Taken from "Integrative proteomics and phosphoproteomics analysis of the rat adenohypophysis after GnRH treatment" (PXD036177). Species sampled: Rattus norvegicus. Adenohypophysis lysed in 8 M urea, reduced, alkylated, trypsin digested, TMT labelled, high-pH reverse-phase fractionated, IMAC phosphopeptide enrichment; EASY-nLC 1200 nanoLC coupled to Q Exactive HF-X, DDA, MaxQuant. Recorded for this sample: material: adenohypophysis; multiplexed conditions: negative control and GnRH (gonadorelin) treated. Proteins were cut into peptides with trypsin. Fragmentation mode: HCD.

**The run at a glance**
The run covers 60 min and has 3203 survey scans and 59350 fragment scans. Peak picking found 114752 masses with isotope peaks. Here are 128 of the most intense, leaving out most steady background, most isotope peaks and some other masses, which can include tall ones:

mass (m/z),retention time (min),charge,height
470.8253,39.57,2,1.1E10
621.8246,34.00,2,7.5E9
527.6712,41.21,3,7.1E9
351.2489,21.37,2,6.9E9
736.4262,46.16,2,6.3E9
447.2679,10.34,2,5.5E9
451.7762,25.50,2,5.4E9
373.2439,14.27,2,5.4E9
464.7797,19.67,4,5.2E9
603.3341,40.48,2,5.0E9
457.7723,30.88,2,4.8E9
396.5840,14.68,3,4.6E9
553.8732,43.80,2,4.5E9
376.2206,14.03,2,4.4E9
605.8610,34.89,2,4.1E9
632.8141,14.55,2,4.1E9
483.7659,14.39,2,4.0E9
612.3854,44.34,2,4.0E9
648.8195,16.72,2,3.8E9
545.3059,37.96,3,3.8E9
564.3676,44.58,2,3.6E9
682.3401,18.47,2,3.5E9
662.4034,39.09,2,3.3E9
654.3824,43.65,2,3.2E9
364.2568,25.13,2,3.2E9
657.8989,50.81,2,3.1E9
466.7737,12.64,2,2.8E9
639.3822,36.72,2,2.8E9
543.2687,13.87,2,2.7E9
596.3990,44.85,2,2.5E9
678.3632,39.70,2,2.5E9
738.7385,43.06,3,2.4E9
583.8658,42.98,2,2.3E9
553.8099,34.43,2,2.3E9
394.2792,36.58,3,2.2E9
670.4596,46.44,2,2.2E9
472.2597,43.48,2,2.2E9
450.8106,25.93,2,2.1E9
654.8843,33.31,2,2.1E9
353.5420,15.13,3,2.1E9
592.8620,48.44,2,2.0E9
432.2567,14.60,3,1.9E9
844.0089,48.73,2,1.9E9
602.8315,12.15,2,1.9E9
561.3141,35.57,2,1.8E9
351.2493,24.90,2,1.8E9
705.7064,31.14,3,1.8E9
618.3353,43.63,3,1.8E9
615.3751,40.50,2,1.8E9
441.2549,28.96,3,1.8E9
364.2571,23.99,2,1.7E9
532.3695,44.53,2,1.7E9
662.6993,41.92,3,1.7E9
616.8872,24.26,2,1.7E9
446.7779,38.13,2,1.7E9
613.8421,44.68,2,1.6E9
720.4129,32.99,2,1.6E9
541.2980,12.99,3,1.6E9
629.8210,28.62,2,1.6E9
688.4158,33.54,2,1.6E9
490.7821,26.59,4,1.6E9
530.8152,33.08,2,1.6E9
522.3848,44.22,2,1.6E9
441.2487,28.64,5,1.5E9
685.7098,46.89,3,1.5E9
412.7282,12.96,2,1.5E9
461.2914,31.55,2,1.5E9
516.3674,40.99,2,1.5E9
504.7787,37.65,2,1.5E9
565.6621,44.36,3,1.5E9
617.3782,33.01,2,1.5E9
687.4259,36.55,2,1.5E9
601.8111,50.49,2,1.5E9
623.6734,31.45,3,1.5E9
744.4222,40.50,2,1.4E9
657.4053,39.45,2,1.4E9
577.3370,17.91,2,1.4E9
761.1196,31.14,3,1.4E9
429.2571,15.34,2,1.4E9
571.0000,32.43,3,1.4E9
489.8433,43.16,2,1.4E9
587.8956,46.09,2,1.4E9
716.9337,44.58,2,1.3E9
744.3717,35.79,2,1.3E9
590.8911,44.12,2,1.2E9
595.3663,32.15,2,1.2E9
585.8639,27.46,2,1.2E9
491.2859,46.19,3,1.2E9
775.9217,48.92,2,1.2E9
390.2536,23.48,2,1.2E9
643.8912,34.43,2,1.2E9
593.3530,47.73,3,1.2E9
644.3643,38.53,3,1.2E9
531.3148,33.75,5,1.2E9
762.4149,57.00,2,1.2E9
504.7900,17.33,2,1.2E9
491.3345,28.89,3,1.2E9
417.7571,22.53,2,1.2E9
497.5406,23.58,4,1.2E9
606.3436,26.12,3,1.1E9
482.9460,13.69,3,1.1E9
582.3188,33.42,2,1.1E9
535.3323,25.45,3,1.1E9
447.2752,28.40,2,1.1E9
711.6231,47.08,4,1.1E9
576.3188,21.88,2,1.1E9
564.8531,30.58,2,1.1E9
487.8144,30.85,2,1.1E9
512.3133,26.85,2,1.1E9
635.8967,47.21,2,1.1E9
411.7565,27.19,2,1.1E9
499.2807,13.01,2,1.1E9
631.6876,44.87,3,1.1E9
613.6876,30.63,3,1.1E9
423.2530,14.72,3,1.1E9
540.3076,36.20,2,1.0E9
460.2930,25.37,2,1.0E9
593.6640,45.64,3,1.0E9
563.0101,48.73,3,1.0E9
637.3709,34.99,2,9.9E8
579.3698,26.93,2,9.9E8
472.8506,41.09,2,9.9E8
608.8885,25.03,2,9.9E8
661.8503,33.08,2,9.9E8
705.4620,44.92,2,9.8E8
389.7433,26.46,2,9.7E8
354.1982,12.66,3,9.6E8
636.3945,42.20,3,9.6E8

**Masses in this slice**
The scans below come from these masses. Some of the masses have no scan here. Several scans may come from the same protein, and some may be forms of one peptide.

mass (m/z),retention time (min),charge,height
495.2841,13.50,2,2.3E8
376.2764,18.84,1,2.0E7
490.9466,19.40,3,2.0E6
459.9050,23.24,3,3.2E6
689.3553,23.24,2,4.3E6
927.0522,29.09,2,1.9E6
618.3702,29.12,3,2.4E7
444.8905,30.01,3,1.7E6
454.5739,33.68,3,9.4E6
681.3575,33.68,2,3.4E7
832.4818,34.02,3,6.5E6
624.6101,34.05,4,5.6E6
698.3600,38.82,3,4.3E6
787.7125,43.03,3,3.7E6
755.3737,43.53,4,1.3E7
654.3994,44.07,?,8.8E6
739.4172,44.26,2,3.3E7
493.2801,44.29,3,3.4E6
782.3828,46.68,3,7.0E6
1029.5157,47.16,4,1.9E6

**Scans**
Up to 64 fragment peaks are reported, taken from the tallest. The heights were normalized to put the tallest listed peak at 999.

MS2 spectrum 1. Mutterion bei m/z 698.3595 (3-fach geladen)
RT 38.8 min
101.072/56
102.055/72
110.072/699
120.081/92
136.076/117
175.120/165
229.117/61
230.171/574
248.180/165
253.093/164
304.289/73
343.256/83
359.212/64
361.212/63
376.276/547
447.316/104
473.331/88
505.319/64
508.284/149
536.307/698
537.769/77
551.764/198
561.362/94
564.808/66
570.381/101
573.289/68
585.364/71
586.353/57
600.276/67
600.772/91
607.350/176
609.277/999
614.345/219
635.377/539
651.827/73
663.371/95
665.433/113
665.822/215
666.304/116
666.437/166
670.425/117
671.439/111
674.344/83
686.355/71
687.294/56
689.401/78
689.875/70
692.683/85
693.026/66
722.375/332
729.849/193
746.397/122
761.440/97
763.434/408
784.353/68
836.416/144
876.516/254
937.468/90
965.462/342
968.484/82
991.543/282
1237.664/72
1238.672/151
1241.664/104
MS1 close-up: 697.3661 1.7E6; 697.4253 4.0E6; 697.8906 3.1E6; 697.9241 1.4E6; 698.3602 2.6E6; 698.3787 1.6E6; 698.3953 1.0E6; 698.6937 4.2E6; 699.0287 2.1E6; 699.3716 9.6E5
Possible sequences: {"(+229.16)-MFVN(+0.98)NEHDLQVC(+57.02)K(+229.16)": "98%"}
From: AP2-associated protein kinase 1 (Aak1, A0A8I6A6D5)
Assigned peaks: 101.072: imm. Q; 102.055: imm. E; 110.072: imm. H; 120.081: imm. F; 229.117: internal DL; 230.171: intact tag; 253.093: internal HD; 361.212: b1; 376.276: y1; 508.284: b2; 536.307: y2; 551.764: b7++; 564.808: y7++; 600.276: b8-H2O++; 600.772: b8-NH3++; 607.350: b3; 609.277: b8++; 635.377: y3; 665.822: b9++; 686.355: y9++; 692.683: prec-NH3+++; 722.375: b4; 729.849: b10++; 763.434: y4; 836.416: b5; 876.516: y5; 937.468: a6; 965.462: b6; 991.543: y6

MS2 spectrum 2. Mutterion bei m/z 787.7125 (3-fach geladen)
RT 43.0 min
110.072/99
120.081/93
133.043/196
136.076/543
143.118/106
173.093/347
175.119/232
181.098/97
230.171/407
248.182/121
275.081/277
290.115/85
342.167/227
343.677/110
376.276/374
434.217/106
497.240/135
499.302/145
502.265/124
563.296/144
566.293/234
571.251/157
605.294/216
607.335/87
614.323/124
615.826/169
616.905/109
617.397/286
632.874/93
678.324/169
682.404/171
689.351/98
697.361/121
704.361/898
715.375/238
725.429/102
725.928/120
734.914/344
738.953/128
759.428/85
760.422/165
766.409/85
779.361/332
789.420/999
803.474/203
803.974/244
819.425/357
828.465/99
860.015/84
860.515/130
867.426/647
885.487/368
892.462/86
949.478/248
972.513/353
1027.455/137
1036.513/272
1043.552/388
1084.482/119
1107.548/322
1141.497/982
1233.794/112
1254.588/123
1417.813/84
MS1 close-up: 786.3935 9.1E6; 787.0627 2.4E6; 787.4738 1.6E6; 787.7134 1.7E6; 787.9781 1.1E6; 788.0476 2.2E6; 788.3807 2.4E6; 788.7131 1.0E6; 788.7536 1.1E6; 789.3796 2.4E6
Possible sequences: {"(+229.16)-NC(+57.02)TVYC(+57.02)GGIASGLTDQLM(+15.99)R": "99%"}
From: Nucleolysin TIAR (Tial1, A0A9K3Y710)
Assigned peaks: 133.043: imm. C(cam); 136.076: imm. Y; 175.119: y1; 230.171: intact tag; 275.081: internal C(+57.02)GG; 499.302: y4-CH4SO; 563.296: y4; 605.294: b3; 614.323: y5-CH4SO; 678.324: y5; 704.361: b4; 715.375: y6-CH4SO; 867.426: b5; 892.462: y7; 949.478: y8; 972.513: y9-CH4SO; 1027.455: b6; 1036.513: y9; 1043.552: y10-CH4SO; 1084.482: b7; 1107.548: y10; 1141.497: b8; 1254.588: b9

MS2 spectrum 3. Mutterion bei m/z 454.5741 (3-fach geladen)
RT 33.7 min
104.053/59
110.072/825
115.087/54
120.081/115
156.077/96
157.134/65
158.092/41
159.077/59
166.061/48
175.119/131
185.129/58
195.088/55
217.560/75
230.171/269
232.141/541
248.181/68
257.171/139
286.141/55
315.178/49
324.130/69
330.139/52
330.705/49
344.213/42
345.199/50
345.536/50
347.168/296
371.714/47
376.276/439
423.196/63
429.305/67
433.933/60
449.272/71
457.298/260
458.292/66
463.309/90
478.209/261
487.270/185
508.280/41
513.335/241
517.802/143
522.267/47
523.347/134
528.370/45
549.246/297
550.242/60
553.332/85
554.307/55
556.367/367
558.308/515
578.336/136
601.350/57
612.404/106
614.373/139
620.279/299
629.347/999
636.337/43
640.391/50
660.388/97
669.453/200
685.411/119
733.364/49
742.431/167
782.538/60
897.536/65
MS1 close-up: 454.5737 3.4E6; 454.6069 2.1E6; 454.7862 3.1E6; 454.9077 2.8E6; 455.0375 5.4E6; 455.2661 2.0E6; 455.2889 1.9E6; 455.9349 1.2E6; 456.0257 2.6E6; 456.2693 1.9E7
Possible sequences: {"(+229.16)-DAAAALAAMN(+0.98)GR": "99%"}
From: Nucleolysin TIAR (Tial1, A0A9K3Y710)
Assigned peaks: 104.053: imm. M; 157.134: internal AL-CO; 158.092: y1-NH3; 175.119: y1; 185.129: internal AL; 230.171: intact tag; 232.141: y2; 330.139: y3-NH3; 345.199: b1; 347.168: y3; 478.209: y4; 487.270: b3; 549.246: y5; 558.308: b4; 601.350: a5; 620.279: y6; 629.347: b5; 733.364: y7; 742.431: b6

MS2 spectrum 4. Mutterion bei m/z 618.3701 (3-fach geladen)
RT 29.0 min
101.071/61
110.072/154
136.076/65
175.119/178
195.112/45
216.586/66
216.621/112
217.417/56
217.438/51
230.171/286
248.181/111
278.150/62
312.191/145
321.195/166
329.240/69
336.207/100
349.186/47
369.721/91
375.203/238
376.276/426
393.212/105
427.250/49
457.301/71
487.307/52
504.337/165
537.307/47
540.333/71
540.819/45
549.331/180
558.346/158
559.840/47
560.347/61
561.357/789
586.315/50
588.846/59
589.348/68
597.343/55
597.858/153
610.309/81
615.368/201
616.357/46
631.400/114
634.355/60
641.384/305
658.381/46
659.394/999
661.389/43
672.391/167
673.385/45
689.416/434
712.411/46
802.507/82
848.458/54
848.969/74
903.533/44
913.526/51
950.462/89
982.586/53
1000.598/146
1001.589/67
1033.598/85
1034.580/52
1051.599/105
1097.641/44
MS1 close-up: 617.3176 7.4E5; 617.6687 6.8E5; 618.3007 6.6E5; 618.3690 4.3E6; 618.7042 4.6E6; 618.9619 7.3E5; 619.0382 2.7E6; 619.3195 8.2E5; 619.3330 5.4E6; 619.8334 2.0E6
Possible sequences: {"(+229.16)-VQTTPPPTIQGQK(+229.16)": "99%"}
From: AP2-associated protein kinase 1 (Aak1, A0A8I6A6D5)
Assigned peaks: 101.071: imm. Q; 195.112: internal PP; 230.171: intact tag; 312.191: internal PTI; 329.240: b1; 376.276: y1; 393.212: internal TPPP; 457.301: b2; 487.307: y2-NH3; 504.337: y2; 537.307: internal PPTIQ; 540.333: b3-H2O; 540.819: y8-NH3++; 549.331: y8++; 558.346: b3; 561.357: y3; 588.846: y9-H2O++; 589.348: y9-NH3++; 597.858: y9++; 631.400: a4; 634.355: internal PPPTIQ; 641.384: b4-H2O; 659.394: b4; 672.391: y4-NH3; 689.416: y4; 802.507: y5; 982.586: y7-H2O; 1000.598: y7; 1033.598: b8-H2O; 1034.580: b8-NH3; 1051.599: b8; 1097.641: y8

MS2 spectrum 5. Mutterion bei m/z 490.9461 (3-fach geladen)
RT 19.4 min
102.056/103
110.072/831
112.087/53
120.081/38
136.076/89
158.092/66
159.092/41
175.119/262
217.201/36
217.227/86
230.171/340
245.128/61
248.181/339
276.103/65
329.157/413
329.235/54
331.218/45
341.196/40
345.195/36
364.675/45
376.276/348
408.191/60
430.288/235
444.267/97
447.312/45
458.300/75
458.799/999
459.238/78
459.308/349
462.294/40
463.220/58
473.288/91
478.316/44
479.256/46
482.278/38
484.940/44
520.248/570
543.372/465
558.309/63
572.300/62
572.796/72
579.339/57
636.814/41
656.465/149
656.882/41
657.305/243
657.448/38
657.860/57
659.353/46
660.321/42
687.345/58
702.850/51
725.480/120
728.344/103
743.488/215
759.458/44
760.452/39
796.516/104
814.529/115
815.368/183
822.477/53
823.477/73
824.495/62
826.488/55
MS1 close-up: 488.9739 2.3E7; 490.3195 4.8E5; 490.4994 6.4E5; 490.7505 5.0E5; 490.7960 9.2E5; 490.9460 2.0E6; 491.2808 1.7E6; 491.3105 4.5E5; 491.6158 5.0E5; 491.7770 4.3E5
Possible sequences: {"(+229.16)-TVLISAHGNSSR": "99%"}
From: Phosphoglycerate mutase (Bpgm, Q7TP58)
Assigned peaks: 110.072: imm. H; 112.087: imm. R-NH3; 158.092: y1-NH3; 175.119: y1; 230.171: intact tag; 245.128: y2-NH3; 329.157: y6++; 331.218: b1; 364.675: y7++; 408.191: y8++; 430.288: b2; 463.220: y4; 484.940: prec-H2O+++; 520.248: y5; 543.372: b3; 657.305: y6; 725.480: b5-H2O; 728.344: y7; 743.488: b5; 796.516: b6-H2O; 814.529: b6; 815.368: y8

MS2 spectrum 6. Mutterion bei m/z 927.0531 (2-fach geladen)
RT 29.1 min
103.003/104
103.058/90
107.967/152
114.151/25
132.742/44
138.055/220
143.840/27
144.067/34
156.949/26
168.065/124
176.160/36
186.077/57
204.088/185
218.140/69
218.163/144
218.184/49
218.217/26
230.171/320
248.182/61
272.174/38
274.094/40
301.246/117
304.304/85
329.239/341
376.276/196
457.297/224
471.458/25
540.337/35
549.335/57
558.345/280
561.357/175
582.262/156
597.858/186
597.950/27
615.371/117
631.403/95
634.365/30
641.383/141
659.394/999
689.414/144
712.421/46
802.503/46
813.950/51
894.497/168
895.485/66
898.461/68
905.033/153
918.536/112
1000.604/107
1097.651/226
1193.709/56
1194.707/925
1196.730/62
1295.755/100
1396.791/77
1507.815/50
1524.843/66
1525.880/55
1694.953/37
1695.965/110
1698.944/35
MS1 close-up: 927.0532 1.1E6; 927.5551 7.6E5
Same neutral mass as scan 4, at another charge and at about the same time. Shared peaks include scan 4's y1, y3, y4, y5, y7, y8, y8++ and y9++.
Possible sequences: {"(+229.16)-VQTTPPPTIQGQK(+229.16)": "99%"}
From: AP2-associated protein kinase 1 (Aak1, A0A8I6A6D5)
Assigned peaks: 230.171: intact tag; 301.246: a1; 329.239: b1; 376.276: y1; 457.297: b2; 540.337: b3-H2O; 549.335: y8++; 558.345: b3; 561.357: y3; 597.858: y9++; 631.403: a4; 641.383: b4-H2O; 659.394: b4; 689.414: y4; 802.503: y5; 918.536: prec-NH3++; 1000.604: y7; 1097.651: y8; 1194.707: y9; 1295.755: y10; 1396.791: y11; 1524.843: y12

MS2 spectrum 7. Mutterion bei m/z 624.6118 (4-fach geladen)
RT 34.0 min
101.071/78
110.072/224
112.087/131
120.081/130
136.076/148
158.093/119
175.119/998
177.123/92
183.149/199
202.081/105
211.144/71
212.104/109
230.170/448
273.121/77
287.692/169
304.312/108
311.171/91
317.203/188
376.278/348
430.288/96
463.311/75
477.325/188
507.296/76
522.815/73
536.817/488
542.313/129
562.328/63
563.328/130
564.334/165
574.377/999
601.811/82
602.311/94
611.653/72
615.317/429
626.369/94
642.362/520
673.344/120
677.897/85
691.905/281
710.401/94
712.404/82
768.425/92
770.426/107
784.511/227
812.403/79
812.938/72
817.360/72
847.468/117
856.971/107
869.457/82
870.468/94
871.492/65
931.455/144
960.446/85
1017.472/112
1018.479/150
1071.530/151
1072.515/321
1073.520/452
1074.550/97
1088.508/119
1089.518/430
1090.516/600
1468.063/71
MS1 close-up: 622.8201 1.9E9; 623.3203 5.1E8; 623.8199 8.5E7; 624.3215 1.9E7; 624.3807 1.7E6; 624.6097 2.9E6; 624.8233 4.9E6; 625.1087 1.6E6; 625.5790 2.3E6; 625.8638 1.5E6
Possible sequences: {"(+229.16)-K(+229.16)EC(+57.02)PVPNVQNSPIPTK(+229.16)": "99%"}
From: AP2-associated protein kinase 1 (Aak1, A0A8I6A6D5)
Assigned peaks: 101.071: imm. Q; 230.170: intact tag; 287.692: y3++; 311.171: internal VPN; 376.278: y1; 477.325: y2; 507.296: internal PVPNV; 536.817: b5++; 574.377: y3; 642.362: b7++; 691.905: b8++; 712.404: y11++; 784.511: y5; 812.938: b10++; 847.468: b11-H2O++

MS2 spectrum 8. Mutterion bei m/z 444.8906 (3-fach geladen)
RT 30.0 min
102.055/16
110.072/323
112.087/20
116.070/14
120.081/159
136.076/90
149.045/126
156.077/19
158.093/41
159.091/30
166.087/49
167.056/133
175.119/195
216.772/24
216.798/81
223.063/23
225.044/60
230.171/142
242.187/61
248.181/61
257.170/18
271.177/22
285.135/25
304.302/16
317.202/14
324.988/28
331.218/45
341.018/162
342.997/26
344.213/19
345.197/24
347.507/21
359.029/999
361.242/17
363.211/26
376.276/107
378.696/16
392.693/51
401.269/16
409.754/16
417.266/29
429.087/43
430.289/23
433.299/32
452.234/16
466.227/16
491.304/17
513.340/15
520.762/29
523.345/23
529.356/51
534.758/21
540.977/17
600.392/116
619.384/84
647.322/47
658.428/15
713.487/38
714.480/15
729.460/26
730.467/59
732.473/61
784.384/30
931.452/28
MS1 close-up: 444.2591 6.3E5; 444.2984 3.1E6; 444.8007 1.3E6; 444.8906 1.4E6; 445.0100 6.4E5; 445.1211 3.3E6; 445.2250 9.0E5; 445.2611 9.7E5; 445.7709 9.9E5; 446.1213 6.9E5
Possible sequences: {"(+229.16)-DTSNHFHVF": "70%", "something unlisted": "30%"}
From: Nucleolysin TIAR (Tial1, A0A9K3Y710), if the peptide is right
Assigned peaks: 110.072: imm. H; 120.081: imm. F; 166.087: y1; 230.171: intact tag; 317.202: a1; 345.197: b1; 392.693: b5++; 466.227: b6++; 534.758: b7++; 647.322: b4; 784.384: b5; 931.452: b6

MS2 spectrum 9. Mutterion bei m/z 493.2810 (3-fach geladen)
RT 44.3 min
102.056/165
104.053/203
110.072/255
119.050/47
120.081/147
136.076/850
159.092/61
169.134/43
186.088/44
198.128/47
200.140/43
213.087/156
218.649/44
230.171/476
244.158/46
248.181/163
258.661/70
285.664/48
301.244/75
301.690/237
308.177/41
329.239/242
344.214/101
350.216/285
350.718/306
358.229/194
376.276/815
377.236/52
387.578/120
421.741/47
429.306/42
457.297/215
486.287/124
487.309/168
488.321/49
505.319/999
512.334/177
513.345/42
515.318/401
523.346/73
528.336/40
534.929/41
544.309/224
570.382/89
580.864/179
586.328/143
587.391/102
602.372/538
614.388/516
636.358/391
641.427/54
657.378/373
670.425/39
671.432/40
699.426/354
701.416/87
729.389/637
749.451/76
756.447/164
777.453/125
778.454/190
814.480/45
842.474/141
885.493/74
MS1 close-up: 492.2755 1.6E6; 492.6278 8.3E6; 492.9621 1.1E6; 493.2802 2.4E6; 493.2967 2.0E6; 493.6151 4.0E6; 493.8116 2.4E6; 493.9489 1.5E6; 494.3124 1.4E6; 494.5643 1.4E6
Possible sequences: {"(+229.16)-QWANLMEK(+229.16)": "99%"}
From: Apolipoprotein E (Apoe, P02650)
Assigned peaks: 102.056: imm. E; 104.053: imm. M; 159.092: imm. W; 230.171: intact tag; 244.158: y2-H2O++; 358.229: b1; 376.276: y1; 487.309: y2-H2O; 505.319: y2; 544.309: b2; 636.358: y3; 729.389: b4; 749.451: y4; 814.480: a5; 842.474: b5
Apparently also in the isolation window: (+229.16)-VWVYPPEK(+229.16), 3+, precursor 492.63. Ions: 515.318: b2; 602.372: y3; 614.388: b3; 699.426: y4; 777.453: b4

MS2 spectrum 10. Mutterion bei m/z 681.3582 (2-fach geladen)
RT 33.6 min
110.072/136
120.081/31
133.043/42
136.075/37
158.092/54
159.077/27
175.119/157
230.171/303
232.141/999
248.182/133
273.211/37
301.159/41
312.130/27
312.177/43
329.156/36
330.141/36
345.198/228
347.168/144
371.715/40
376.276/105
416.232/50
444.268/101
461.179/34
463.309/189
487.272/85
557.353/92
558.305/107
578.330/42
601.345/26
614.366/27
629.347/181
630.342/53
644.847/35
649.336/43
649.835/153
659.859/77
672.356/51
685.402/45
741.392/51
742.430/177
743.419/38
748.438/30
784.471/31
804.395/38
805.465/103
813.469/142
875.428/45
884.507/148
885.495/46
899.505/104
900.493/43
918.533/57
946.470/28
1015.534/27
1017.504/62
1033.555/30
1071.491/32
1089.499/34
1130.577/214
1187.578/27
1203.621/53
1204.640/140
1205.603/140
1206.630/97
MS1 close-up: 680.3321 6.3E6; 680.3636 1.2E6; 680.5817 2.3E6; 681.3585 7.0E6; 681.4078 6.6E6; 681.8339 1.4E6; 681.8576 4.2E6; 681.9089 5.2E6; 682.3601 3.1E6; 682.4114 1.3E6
Same neutral mass as scan 3, at another charge and at about the same time. Shared peaks include that scan's b1, b3, b4, b5, b6, y1, y2 and y3.
Possible sequences: {"(+229.16)-DAAAALAAMN(+0.98)GR": "99%"}
From: Nucleolysin TIAR (Tial1, A0A9K3Y710)
Assigned peaks: 158.092: y1-NH3; 175.119: y1; 230.171: intact tag; 232.141: y2; 329.156: y3-H2O; 330.141: y3-NH3; 345.198: b1; 347.168: y3; 416.232: b2; 461.179: y4-NH3; 487.272: b3; 558.305: b4; 629.347: b5; 672.356: prec-H2O++; 742.430: b6; 804.395: y8; 813.469: b7; 875.428: y9; 884.507: b8; 946.470: y10; 1015.534: b9; 1017.504: y11; 1130.577: b10; 1187.578: b11

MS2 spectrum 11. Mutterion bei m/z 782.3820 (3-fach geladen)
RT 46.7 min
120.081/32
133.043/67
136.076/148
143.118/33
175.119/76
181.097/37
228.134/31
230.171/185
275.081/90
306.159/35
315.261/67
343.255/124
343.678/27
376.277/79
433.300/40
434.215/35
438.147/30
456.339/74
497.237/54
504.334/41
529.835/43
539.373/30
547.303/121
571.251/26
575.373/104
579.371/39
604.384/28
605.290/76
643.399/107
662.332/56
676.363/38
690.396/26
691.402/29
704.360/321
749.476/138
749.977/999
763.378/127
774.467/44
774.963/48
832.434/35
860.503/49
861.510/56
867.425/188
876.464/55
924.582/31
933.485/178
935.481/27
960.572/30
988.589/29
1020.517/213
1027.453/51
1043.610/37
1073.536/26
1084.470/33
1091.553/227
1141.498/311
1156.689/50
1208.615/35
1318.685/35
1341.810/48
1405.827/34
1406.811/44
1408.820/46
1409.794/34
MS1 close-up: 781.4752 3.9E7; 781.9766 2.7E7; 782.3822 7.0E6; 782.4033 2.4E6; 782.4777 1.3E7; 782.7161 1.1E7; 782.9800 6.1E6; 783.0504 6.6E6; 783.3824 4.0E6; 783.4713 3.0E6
Compared with scan 2, the neutral mass is about 15.99 Da lighter. Shared peaks include scan 2's b3, b4, b5, b6, b7, b8 and y1. Moved by the same mass: scan 2's y4 to 547.303, y5 to 662.332, y7 to 876.464, y8 to 933.485, y9 to 1020.517.
Possible sequences: {"(+229.16)-NC(+57.02)TVYC(+57.02)GGIASGLTDQLMR": "99%"}
From: Nucleolysin TIAR (Tial1, A0A9K3Y710)
Assigned peaks: 133.043: imm. C(cam); 136.076: imm. Y; 175.119: y1; 228.134: internal GGI; 230.171: intact tag; 275.081: internal C(+57.02)GG; 306.159: y2; 438.147: internal YC(+57.02)GG; 547.303: y4; 605.290: b3; 662.332: y5; 676.363: a4; 704.360: b4; 763.378: y6; 867.425: b5; 876.464: y7; 933.485: y8; 1020.517: y9; 1027.453: b6; 1073.536: y10-H2O; 1084.470: b7; 1091.553: y10; 1141.498: b8; 1318.685: y13

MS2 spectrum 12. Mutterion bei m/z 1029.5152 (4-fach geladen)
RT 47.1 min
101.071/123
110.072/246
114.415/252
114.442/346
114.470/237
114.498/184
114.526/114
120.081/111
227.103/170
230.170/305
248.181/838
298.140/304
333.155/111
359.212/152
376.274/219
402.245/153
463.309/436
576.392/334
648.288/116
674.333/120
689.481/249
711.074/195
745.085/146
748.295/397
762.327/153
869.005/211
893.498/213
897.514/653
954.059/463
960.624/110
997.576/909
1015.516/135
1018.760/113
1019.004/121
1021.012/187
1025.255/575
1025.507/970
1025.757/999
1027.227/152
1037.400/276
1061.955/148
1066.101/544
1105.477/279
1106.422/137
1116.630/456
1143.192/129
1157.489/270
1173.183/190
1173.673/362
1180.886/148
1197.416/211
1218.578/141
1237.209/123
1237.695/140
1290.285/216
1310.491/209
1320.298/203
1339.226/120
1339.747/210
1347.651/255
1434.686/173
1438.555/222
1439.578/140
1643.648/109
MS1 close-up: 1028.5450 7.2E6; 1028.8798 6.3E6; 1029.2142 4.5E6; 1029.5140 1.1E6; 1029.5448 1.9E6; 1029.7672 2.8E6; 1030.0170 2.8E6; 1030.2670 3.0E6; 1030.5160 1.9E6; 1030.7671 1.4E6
Possible sequences: unassigned

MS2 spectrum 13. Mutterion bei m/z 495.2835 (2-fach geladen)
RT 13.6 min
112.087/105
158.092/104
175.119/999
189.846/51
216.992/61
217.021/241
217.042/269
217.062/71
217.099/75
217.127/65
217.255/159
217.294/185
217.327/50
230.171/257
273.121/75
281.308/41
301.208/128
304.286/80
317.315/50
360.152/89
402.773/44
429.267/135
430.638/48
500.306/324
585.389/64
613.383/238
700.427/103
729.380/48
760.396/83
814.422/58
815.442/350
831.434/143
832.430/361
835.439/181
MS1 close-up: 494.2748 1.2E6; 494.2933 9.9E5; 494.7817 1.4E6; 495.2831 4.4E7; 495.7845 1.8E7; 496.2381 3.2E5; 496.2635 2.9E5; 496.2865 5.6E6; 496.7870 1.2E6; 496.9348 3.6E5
Possible sequences: {"(+229.16)-AQALSDR": "80%", "something unlisted": "20%"}
From: Apolipoprotein E (Apoe, P02650), if the peptide is right
Assigned peaks: 112.087: imm. R-NH3; 158.092: y1-NH3; 175.119: y1; 230.171: intact tag; 273.121: y2-NH3; 301.208: b1; 360.152: y3-NH3; 429.267: b2; 500.306: b3; 613.383: b4; 700.427: b5; 815.442: b6

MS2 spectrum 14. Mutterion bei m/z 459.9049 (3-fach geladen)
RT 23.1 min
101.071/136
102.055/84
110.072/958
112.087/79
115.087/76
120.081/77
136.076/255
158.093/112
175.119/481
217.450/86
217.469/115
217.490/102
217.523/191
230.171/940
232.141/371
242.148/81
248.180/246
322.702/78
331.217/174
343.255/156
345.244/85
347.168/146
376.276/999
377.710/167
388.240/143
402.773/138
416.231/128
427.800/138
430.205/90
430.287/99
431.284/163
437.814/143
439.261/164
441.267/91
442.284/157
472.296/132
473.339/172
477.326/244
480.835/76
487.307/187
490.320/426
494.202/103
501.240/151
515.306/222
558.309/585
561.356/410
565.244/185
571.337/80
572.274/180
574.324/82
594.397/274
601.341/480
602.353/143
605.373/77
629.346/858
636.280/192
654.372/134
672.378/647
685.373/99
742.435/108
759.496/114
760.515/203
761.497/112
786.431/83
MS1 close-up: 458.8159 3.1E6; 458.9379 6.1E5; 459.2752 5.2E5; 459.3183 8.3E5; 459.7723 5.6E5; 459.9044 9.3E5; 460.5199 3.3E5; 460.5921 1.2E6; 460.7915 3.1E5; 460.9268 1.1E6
Relative to scan 10, this peptide measures about 15.99 Da heavier. Shared peaks include that scan's b2, b4, b5, b6, y1, y2 and y3.
Possible sequences: {"(+229.16)-DAAAALAAM(+15.99)N(+0.98)GR": "99%"}
From: Nucleolysin TIAR (Tial1, A0A9K3Y710)
Assigned peaks: 112.087: imm. R-NH3; 158.093: y1-NH3; 175.119: y1; 230.171: intact tag; 232.141: y2; 347.168: y3; 388.240: a2; 416.231: b2; 430.205: y4-CH4SO; 494.202: y4; 501.240: y5-CH4SO; 558.309: b4; 565.244: y5; 629.346: b5; 636.280: y6; 742.435: b6

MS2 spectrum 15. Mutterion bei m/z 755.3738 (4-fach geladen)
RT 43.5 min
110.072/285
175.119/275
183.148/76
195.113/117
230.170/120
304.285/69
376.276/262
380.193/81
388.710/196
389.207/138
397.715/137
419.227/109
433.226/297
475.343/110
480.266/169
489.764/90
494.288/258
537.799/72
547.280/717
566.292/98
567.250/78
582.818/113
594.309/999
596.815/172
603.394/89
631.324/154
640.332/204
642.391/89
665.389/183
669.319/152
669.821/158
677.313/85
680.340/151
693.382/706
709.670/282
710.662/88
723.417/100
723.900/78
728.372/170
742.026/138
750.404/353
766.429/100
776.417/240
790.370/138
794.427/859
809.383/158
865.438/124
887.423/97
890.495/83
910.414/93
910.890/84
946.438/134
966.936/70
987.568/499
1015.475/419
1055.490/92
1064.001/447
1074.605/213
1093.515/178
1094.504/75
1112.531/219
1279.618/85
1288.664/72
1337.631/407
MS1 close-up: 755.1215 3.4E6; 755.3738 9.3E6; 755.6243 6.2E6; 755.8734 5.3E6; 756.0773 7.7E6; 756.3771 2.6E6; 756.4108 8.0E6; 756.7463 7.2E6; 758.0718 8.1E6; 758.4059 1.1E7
Possible sequences: {"(+229.16)-SYNVTPPPIEESHPFFHEIYNDR selected as M+1": "99%"}
From: Phosphoglycerate mutase (Bpgm, Q7TP58)
Assigned peaks: 110.072: imm. H; 175.119: y1; 195.113: internal PP; 230.170: intact tag; 380.193: internal HEI; 480.266: b2; 567.250: y4; 594.309: b3; 669.319: y10++; 669.821: y10++ isotope; 677.313: y16+++; 680.340: y5; 693.382: b4; 709.670: y17+++; 742.026: y18+++; 766.429: a5; 776.417: b5-H2O; 794.427: b5; 809.383: y6; 910.414: y14++; 946.438: y7; 966.936: y15++; 1015.475: y16++; 1055.490: y17-NH3++; 1064.001: y17++; 1093.515: y8; 1112.531: y18++; 1337.631: y10

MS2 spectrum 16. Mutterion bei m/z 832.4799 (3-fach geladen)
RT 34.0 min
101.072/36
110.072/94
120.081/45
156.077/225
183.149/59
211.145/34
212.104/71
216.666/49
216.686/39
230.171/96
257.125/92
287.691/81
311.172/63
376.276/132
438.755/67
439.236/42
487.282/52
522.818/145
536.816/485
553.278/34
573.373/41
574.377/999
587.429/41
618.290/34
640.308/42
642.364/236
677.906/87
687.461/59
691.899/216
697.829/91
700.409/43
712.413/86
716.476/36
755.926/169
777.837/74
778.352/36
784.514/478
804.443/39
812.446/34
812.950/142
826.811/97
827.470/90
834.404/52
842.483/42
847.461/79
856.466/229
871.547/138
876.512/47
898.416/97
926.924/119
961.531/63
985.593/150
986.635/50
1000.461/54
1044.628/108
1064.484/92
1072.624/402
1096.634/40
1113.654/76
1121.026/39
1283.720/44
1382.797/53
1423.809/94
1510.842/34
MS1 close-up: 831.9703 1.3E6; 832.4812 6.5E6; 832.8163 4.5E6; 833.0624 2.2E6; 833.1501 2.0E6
The same neutral mass as scan 7, at another charge and at about the same time. Shared peaks include scan 7's b7++, b8++, b10++, y1, y3, y3++, y5 and y11++.
Possible sequences: {"(+229.16)-K(+229.16)EC(+57.02)PVPNVQNSPIPTK(+229.16)": "99%"}
From: AP2-associated protein kinase 1 (Aak1, A0A8I6A6D5)
Assigned peaks: 101.072: imm. Q; 183.149: internal PI-CO; 211.145: internal PI; 212.104: internal PN; 230.171: intact tag; 287.691: y3++; 311.172: internal VPN; 376.276: y1; 438.755: b3++; 487.282: b4++; 536.816: b5++; 553.278: internal PNVQN; 574.377: y3; 587.429: b1; 640.308: internal PNVQNS; 642.364: b7++; 687.461: y4; 691.899: b8++; 712.413: y11++; 716.476: b2; 755.926: b9++; 784.514: y5; 804.443: b10-NH3++; 812.950: b10++; 826.811: prec-NH3+++; 847.461: b11-H2O++; 856.466: b11++; 871.547: y6; 961.531: b13++; 985.593: y7; 1044.628: a5; 1072.624: b5; 1113.654: y8; 1283.720: b7; 1382.797: b8; 1423.809: y11; 1510.842: b9

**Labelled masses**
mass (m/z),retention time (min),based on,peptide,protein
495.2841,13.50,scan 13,(+229.16)-AQALSDR (uncertain),"Apoe, if the peptide is right"
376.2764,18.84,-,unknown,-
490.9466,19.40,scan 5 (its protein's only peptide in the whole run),(+229.16)-TVLISAHGNSSR,Bpgm (rests on one peptide)
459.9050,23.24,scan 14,(+229.16)-DAAAALAAM(+15.99)N(+0.98)GR,Tial1
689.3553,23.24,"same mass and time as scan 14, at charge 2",(+229.16)-DAAAALAAM(+15.99)N(+0.98)GR,Tial1
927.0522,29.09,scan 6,(+229.16)-VQTTPPPTIQGQK(+229.16),Aak1
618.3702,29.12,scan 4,(+229.16)-VQTTPPPTIQGQK(+229.16),Aak1
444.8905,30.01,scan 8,(+229.16)-DTSNHFHVF (uncertain),"Tial1, if the peptide is right"
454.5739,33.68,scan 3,(+229.16)-DAAAALAAMN(+0.98)GR,Tial1
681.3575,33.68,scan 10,(+229.16)-DAAAALAAMN(+0.98)GR,Tial1
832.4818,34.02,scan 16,(+229.16)-K(+229.16)EC(+57.02)PVPNVQNSPIPTK(+229.16),Aak1
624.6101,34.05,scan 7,(+229.16)-K(+229.16)EC(+57.02)PVPNVQNSPIPTK(+229.16),Aak1
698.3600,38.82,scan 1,(+229.16)-MFVN(+0.98)NEHDLQVC(+57.02)K(+229.16),Aak1
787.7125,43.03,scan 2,(+229.16)-NC(+57.02)TVYC(+57.02)GGIASGLTDQLM(+15.99)R,Tial1
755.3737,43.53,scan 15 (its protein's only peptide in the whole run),(+229.16)-SYNVTPPPIEESHPFFHEIYNDR selected as M+1,Bpgm (rests on one peptide)
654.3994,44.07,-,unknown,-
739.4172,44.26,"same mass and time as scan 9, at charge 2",(+229.16)-QWANLMEK(+229.16),Apoe
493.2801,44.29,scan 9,(+229.16)-QWANLMEK(+229.16),Apoe
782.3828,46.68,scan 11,(+229.16)-NC(+57.02)TVYC(+57.02)GGIASGLTDQLMR,Tial1
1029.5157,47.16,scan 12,unknown,-

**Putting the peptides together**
- Scans 1, 4, 6, 7 and 16: 3 peptides of AP2-associated protein kinase 1 (Aak1, A0A8I6A6D5). These scans cover residues 76-88, 317-332 and 604-616 of its 1305 residues.
- Scans 2, 3, 10, 11 and 14: 2 peptides of Nucleolysin TIAR (Tial1, A0A9K3Y710). These scans cover residues 77-88 and 221-239 of its 392 residues. Scan 8 may belong here too.
- Scans 5 and 15: 2 peptides of Phosphoglycerate mutase (Bpgm, Q7TP58). These scans cover residues 118-140 and 182-193 of its 395 residues.